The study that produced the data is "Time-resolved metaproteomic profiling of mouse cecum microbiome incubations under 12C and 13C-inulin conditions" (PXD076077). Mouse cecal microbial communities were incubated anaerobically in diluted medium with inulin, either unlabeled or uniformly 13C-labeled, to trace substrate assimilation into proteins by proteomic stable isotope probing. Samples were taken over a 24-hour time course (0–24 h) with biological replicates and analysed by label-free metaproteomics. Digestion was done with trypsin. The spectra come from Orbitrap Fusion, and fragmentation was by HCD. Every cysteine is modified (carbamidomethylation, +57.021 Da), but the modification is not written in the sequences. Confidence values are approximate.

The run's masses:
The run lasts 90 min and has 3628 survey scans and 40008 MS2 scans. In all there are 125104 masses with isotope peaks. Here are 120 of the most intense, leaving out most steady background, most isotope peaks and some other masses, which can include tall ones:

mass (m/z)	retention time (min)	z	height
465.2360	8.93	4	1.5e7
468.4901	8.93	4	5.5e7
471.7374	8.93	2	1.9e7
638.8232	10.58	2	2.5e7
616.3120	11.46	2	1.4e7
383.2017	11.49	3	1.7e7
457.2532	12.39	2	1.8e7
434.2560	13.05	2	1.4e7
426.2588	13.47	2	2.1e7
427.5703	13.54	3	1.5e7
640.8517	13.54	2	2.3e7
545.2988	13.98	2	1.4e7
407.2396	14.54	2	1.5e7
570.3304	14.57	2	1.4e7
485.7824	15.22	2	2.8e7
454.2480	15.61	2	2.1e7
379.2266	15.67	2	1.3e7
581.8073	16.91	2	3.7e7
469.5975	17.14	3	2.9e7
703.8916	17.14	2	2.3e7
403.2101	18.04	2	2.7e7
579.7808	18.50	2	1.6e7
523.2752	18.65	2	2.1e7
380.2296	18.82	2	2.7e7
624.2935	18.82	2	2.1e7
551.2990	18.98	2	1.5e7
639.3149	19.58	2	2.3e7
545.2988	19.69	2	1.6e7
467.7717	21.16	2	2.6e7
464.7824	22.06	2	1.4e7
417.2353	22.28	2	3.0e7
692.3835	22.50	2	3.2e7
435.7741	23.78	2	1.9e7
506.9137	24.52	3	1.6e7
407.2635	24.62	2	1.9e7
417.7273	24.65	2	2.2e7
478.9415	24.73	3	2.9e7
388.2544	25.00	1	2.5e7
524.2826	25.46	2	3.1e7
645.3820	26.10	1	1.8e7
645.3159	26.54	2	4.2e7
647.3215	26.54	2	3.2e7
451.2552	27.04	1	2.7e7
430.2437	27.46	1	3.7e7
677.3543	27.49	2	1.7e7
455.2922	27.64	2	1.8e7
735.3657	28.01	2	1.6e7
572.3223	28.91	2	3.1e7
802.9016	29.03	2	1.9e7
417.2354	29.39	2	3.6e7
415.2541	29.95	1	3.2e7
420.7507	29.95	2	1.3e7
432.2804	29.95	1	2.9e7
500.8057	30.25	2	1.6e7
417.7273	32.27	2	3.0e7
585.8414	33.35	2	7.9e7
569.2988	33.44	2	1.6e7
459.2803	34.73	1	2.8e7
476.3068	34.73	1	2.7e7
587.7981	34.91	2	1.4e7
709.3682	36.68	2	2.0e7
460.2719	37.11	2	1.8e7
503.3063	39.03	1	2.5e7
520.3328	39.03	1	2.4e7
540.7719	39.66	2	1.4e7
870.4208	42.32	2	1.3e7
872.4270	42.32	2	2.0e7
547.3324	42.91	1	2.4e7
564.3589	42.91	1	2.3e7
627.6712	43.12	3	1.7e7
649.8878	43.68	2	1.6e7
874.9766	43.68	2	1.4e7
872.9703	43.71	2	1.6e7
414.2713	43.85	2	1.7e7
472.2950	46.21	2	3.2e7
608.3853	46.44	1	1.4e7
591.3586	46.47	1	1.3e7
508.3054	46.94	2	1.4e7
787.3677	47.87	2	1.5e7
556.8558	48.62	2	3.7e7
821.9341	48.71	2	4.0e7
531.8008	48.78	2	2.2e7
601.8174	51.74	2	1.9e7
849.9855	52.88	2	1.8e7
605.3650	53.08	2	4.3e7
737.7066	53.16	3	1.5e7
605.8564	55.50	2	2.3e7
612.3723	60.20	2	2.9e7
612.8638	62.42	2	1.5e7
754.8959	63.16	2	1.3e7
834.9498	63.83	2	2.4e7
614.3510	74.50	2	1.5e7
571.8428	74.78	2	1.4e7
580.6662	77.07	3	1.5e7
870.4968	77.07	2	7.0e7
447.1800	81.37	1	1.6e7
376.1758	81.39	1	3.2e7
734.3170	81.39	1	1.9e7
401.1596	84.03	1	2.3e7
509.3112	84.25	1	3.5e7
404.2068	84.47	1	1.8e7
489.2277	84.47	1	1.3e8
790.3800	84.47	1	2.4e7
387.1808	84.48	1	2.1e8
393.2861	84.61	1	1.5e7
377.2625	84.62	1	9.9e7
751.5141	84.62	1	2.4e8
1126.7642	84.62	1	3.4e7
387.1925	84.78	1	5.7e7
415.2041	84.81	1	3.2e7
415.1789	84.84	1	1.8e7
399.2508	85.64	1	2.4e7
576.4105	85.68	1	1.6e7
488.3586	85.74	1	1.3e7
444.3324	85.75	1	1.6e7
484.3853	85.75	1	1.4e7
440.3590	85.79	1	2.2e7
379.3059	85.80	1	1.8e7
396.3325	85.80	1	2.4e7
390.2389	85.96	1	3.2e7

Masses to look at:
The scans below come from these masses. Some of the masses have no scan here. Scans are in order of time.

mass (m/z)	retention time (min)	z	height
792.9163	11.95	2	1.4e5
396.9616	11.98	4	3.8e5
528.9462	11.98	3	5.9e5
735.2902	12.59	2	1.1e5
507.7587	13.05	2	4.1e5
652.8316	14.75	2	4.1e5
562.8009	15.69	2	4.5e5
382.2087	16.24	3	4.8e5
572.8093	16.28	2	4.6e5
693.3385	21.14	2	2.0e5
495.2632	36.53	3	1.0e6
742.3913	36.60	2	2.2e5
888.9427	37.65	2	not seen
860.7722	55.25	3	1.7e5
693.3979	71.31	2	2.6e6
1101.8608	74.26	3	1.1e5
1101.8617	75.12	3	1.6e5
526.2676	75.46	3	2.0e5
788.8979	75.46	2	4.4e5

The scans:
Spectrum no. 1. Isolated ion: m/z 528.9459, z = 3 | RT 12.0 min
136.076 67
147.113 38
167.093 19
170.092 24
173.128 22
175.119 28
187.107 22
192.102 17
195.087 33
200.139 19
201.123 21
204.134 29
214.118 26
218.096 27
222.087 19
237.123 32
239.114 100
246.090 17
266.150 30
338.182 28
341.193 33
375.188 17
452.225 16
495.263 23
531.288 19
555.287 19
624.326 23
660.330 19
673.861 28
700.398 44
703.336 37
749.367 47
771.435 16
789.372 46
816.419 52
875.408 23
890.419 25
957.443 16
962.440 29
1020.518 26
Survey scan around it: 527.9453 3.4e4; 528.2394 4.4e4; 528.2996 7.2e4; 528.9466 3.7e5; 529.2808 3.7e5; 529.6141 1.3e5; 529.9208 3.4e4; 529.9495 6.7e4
Likeliest peptide: THVNIGTIGHVDHGK (99%)
Fragment assignments: b(2) (239.114), y(7) (749.367), y(1) (147.113), y(3) (341.193), y(2) (204.134), b(3) (338.182), y(13)^2 (673.861), y(10) (1020.518), y(14)^3 (495.263), y(12)^2 (624.326), y(2)-NH3 (187.107), y(5) (555.287), y(7)^2 (375.188), b(4) (452.225)

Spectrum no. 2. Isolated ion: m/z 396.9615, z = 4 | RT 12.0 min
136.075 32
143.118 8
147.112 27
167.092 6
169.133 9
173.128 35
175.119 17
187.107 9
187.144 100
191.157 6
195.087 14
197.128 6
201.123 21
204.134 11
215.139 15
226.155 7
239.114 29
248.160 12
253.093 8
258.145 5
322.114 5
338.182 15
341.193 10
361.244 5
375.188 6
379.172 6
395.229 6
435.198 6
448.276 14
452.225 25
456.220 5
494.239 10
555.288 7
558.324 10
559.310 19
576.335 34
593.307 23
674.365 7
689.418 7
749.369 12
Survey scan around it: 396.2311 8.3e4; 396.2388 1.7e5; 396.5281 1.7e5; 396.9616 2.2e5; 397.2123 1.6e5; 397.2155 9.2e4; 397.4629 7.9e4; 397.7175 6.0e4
The same neutral mass as scan 1, in a different charge state and at about the same time. The peaks in common include that scan's b(3), b(4), y(1), y(2), y(3), y(5), y(7) and y(7)^2.
Likeliest peptide: THVNIGTIGHVDHGK (99%)
Fragment assignments: b(2) (239.114), y(1) (147.112), b(4) (452.225), b(3) (338.182), y(7) (749.369), y(2) (204.134), y(3) (341.193), y(2)-NH3 (187.107), y(5) (555.288), b(4)-NH3 (435.198), y(7)^2 (375.188), y(4) (456.220)

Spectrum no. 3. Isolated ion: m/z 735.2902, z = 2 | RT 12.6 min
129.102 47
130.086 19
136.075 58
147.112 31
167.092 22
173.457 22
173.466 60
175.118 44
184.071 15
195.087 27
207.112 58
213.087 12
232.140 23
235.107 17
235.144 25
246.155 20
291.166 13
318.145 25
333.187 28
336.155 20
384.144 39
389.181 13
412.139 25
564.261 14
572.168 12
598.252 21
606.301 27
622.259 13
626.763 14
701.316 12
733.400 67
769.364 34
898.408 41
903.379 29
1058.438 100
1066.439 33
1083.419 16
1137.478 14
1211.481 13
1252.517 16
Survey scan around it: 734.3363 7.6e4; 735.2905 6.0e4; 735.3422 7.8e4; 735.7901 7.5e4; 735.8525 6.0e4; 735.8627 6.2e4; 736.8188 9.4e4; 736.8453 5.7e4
Likeliest peptide: GCGHCEYCLTGR (99%)
Fragment assignments: y(8) (1058.438), imm Y (136.075), y(1) (175.118), y(7) (898.408), a(4) (384.144), y(6) (769.364), y(3) (333.187), y(5) (606.301), b(4) (412.139), y(2) (232.140), y(9)^2 (598.252), y(10) (1252.517), y(10)^2 (626.763), b(5) (572.168)

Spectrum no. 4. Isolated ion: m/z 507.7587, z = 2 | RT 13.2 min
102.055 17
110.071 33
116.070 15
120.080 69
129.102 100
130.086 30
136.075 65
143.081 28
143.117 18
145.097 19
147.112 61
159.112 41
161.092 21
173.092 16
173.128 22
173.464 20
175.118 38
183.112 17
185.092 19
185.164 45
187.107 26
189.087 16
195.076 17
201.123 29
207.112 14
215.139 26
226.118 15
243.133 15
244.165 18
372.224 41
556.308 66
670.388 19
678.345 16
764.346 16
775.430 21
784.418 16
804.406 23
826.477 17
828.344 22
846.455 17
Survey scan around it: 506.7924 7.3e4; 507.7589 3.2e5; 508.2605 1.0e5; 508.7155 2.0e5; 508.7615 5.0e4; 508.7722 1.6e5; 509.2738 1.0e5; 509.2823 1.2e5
Likeliest peptide: ETDLPSPQK (99%)
Fragment assignments: y(1)-H2O (129.102), y(5) (556.308), y(1) (147.112), y(3) (372.224), y(1)-NH3 (130.086), a(1) (102.055), y(7) (784.418)

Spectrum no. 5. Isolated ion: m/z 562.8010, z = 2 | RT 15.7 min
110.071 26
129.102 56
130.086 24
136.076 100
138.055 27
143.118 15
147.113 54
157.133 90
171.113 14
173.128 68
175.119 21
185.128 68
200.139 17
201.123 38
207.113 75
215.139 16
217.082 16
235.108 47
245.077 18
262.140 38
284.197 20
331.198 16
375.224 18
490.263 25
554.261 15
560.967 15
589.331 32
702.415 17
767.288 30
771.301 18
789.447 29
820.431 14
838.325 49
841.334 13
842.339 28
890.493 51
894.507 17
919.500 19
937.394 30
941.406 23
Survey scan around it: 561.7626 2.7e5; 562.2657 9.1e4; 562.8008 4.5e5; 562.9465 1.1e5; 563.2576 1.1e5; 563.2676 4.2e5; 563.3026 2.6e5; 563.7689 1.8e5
Likeliest peptide: YATSLVNTQK (99%)
Fragment assignments: imm Y (136.076), a(2) (207.113), y(1)-H2O (129.102), y(1) (147.113), y(8) (890.493), b(2) (235.108), y(5) (589.331), y(7) (789.447), y(4) (490.263), y(1)-NH3 (130.086), y(6) (702.415)

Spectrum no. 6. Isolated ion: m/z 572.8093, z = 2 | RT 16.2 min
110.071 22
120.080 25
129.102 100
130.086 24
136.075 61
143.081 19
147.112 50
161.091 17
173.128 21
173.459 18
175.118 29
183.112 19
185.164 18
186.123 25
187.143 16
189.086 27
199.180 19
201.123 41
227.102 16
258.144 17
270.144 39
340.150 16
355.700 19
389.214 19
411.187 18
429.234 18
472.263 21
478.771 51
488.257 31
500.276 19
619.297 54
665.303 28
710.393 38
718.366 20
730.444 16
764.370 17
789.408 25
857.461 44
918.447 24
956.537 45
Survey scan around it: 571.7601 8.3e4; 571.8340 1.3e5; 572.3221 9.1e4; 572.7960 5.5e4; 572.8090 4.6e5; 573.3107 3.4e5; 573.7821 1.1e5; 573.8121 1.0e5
Likeliest peptide: TSVFHALNQK (99%)
Fragment assignments: y(1)-H2O (129.102), y(8)^2 (478.771), y(1) (147.112), y(8) (956.537), y(7) (857.461), b(3)-H2O (270.144), y(6) (710.393), b(2) (189.086), imm F (120.080), y(1)-NH3 (130.086), imm H (110.071), y(6)^2 (355.700), y(3) (389.214), y(7)^2 (429.234), y(2)-NH3 (258.144), a(2) (161.091)

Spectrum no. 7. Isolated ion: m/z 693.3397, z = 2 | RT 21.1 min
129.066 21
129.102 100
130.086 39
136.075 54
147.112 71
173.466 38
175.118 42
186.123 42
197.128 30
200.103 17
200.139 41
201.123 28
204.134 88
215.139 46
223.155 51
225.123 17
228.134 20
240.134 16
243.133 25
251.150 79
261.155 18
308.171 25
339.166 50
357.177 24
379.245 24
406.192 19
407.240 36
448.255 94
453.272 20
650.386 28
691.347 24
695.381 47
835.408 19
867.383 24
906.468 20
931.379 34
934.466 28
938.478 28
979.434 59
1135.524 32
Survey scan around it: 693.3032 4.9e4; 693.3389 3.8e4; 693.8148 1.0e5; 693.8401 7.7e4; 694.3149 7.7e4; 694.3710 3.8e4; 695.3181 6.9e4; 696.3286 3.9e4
Likeliest peptide: HLGVPGEEEYAGK (90%)
Fragment assignments: y(1)-H2O (129.102), y(2) (204.134), b(2) (251.150), y(1) (147.112), y(9) (979.434), imm Y (136.075), a(2) (223.155), y(2)-H2O (186.123), y(1)-NH3 (130.086), b(4) (407.240), y(11) (1135.524), b(3) (308.171), a(4) (379.245)

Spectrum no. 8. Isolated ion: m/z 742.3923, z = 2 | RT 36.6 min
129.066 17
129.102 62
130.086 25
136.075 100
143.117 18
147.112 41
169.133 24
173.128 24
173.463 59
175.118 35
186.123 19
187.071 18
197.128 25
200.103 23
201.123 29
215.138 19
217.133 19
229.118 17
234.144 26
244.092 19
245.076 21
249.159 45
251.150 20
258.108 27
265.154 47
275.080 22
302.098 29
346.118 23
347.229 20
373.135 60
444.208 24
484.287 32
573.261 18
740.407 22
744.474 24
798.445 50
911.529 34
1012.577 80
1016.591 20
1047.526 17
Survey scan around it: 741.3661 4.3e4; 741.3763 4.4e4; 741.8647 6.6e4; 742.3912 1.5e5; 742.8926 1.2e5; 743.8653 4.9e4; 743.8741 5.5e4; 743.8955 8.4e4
Likeliest peptide: AGEDVTLSNLHLSK (99%)
Fragment assignments: y(9) (1012.577), y(1)-H2O (129.102), b(4) (373.135), y(7) (798.445), y(1) (147.112), y(8) (911.529), y(4) (484.287), internal GED (302.098), b(3) (258.108), y(2) (234.144), y(1)-NH3 (130.086), y(3) (347.229), b(2) (129.066)

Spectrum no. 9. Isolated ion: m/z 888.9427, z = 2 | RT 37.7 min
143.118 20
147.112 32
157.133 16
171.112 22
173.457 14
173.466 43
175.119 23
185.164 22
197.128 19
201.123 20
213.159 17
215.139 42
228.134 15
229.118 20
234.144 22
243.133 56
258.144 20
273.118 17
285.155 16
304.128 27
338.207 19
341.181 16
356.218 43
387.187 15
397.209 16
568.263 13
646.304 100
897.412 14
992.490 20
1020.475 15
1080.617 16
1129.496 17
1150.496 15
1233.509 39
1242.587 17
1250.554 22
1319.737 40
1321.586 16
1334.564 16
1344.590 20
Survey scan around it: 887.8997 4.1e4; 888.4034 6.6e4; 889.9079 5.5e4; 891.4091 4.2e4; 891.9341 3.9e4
Likeliest peptide: ELIVATQM[+15.9949]DIPGSEEK picked at isotope +1 (45%); or EIIVATQM[+15.9949]DIPGSEEK picked at isotope +1 (45%)
These differ only by I and L, which have the same mass.
Fragment assignments for the first candidate: y(6) (646.304), b(2) (243.133), b(3) (356.218), a(2) (215.139), y(1) (147.112), internal IV-CO (185.164), internal VA (171.112), y(11) (1250.554), internal DI-CO (201.123), internal DI (229.118), y(2)-H2O (258.144), internal VA-CO (143.118), b(3)-H2O (338.207), internal IV (213.159), y(12) (1321.586), y(3)-H2O (387.187)

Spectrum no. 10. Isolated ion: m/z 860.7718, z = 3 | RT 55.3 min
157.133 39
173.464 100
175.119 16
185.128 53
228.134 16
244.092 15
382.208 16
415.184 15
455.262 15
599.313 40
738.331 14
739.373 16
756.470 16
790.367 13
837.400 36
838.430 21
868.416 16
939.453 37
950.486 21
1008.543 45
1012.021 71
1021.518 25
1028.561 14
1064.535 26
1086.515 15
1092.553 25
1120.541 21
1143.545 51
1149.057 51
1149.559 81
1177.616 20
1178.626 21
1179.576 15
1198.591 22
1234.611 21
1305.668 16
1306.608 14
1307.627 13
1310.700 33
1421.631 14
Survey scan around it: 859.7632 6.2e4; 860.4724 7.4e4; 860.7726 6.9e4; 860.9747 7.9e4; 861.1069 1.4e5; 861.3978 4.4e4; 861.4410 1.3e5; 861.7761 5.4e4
Likeliest peptide: IAVGGCPNNCVKPDLNDLGIIGQR (90%)
Fragment assignments: y(21)^2 M+1 (1149.559), y(18)^2 (1012.021), b(2) (185.128), y(21)^2 (1149.057), a(2) (157.133), y(12) (1310.700), y(22)^2 (1198.591), y(20)^2 (1120.541), internal AVG (228.134), y(1) (175.119), y(7) (756.470)
Likely interfering peptide: ADIDYGFAEAATTYGR [z=2] - b(4) (415.184), y(7) (739.373), y(8) (868.416), y(9) (939.453), y(10) (1086.515), y(11) (1143.545), y(12) (1306.608), y(13) (1421.631)

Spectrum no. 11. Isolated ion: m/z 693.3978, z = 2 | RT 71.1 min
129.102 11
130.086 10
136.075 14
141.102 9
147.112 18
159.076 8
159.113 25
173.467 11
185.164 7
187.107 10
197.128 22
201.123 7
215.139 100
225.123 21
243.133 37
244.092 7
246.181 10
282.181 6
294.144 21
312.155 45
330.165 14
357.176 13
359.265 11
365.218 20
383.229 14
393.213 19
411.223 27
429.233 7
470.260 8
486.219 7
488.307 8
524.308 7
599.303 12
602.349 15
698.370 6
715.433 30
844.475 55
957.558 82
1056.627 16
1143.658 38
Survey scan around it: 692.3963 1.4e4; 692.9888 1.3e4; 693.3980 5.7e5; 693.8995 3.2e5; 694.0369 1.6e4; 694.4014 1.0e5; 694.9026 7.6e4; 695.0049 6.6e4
Likeliest peptide: ELSVLELNELVK (99%)
Fragment assignments: a(2) (215.139), y(8) (957.558), y(7) (844.475), b(3)-H2O (312.155), y(10) (1143.658), b(2) (243.133), y(6) (715.433), b(4)-H2O (411.223), internal SV-CO (159.113), b(2)-H2O (225.123), y(1) (147.112), y(9) (1056.627), y(5) (602.349), b(3) (330.165), internal ELN (357.176), y(1)-H2O (129.102), y(3) (359.265), y(2) (246.181), internal SV (187.107), y(1)-NH3 (130.086), internal LELN (470.260), y(4) (488.307), internal NE (244.092), b(4) (429.233), b(5)-H2O (524.308), internal ELNE (486.219), internal LS (201.123)

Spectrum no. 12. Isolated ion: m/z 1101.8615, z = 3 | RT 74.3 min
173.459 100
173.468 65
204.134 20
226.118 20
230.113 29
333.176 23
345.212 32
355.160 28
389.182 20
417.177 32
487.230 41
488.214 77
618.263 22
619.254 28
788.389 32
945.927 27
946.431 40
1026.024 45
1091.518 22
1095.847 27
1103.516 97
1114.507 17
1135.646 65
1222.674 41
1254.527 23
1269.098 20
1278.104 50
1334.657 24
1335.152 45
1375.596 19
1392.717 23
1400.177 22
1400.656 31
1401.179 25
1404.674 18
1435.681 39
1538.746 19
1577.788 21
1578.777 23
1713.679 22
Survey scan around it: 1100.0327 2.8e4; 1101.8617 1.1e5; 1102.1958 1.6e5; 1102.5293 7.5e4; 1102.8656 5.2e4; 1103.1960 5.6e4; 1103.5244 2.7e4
Likeliest peptide: QTGFAMLCETNPQEVM[+15.9949]DLSPVAHLATIEGK (90%)
Fragment assignments: b(5)-NH3 (488.214), y(11) (1135.646), y(23)^2 (1278.104), y(24)^2 M+1 (1335.152), y(19)^2 (1026.024), y(12) (1222.674), b(5)-H2O (487.230), y(26)^2 (1435.681), b(4)-NH3 (417.177), b(2) (230.113), b(6)-NH3 (619.254), internal PQE (355.160), parent-H2O^3 (1095.847), y(24)^2 (1334.657), y(3) (333.176), y(25)^2 (1400.177), b(6)-H2O (618.263), y(23)-H2O^2 (1269.098), internal PQ (226.118), y(2) (204.134)

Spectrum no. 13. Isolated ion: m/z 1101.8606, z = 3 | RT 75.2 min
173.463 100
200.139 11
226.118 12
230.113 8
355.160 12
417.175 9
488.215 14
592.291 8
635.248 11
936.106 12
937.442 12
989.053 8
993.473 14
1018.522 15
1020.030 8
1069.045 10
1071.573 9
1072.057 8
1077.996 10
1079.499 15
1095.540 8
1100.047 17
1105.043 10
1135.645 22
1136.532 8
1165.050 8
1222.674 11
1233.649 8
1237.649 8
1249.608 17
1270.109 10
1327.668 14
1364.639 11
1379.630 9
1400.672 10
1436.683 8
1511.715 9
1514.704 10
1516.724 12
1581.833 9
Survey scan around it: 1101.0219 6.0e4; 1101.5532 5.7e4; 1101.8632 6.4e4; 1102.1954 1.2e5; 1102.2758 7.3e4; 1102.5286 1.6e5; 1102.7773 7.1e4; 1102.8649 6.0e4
The same precursor as scan 12. A modification may sit on another residue here, which would move the fragments between the two sites. The peaks in common include scan 12's b(2), y(11) and y(12).
Likeliest peptide: QTGFAM[+15.9949]LCETNPQEVMDLSPVAHLATIEGK (60%); or something else (40%)
Fragment assignments: y(11) (1135.645), b(5)-NH3 (488.215), b(6)-NH3 (635.248), y(12) (1222.674), y(23)^2 (1270.109), b(4)-NH3 (417.175), y(15) (1581.833), b(2) (230.113)

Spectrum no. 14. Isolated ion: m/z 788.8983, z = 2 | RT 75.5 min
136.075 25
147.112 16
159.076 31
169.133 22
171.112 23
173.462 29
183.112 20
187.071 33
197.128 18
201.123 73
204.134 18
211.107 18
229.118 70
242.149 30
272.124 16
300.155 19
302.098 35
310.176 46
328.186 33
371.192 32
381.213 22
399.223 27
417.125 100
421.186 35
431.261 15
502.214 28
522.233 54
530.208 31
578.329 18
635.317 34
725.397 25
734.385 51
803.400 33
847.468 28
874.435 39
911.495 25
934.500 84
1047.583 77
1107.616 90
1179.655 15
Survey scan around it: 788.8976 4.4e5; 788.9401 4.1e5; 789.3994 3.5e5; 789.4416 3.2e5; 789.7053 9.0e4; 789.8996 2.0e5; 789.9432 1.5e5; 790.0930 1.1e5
Likeliest peptide: ADDIDLVVCLTASGK (80%); or something else (20%)
Fragment assignments: y(9) (934.500), y(10) (1047.583), b(3) (302.098), internal DLV (328.186), b(2) (187.071), a(2) (159.076), b(5) (530.208), a(5) (502.214), y(2) (204.134), y(1) (147.112)

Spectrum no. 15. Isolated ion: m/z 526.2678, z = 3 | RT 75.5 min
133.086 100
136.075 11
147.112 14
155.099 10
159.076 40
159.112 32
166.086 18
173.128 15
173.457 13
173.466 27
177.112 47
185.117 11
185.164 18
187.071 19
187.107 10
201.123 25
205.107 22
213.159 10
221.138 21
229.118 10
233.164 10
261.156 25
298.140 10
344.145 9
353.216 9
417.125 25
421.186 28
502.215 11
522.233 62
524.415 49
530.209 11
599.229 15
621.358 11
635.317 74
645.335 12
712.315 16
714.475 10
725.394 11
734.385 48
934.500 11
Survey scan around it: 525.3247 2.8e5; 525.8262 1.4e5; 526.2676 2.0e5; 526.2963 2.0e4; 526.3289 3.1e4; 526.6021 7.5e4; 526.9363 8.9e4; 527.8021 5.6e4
Likeliest peptide: ADDIDLVVCLTASGK (35%); or something else (65%)
Fragment assignments: a(2) (159.076), b(2) (187.071), y(1) (147.112), b(5) (530.209), a(5) (502.215), y(9) (934.500), y(2)-NH3 (187.107)

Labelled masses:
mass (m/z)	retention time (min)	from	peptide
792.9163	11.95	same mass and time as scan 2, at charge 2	THVNIGTIGHVDHGK
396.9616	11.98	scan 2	THVNIGTIGHVDHGK
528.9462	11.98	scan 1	THVNIGTIGHVDHGK
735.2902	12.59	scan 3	GCGHCEYCLTGR
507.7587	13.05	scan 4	ETDLPSPQK
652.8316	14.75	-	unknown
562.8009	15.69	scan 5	YATSLVNTQK
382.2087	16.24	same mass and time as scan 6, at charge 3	TSVFHALNQK
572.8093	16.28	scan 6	TSVFHALNQK
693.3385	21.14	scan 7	HLGVPGEEEYAGK
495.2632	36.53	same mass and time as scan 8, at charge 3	AGEDVTLSNLHLSK
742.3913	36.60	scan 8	AGEDVTLSNLHLSK
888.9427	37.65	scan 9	ELIVATQM[+15.9949]DIPGSEEK picked at isotope +1 (I or L uncertain)
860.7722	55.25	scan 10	IAVGGCPNNCVKPDLNDLGIIGQR
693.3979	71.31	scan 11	ELSVLELNELVK
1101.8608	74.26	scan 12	QTGFAMLCETNPQEVM[+15.9949]DLSPVAHLATIEGK
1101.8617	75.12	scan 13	QTGFAM[+15.9949]LCETNPQEVMDLSPVAHLATIEGK (uncertain)
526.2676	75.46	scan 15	ADDIDLVVCLTASGK (only a guess)
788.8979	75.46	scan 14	ADDIDLVVCLTASGK (uncertain)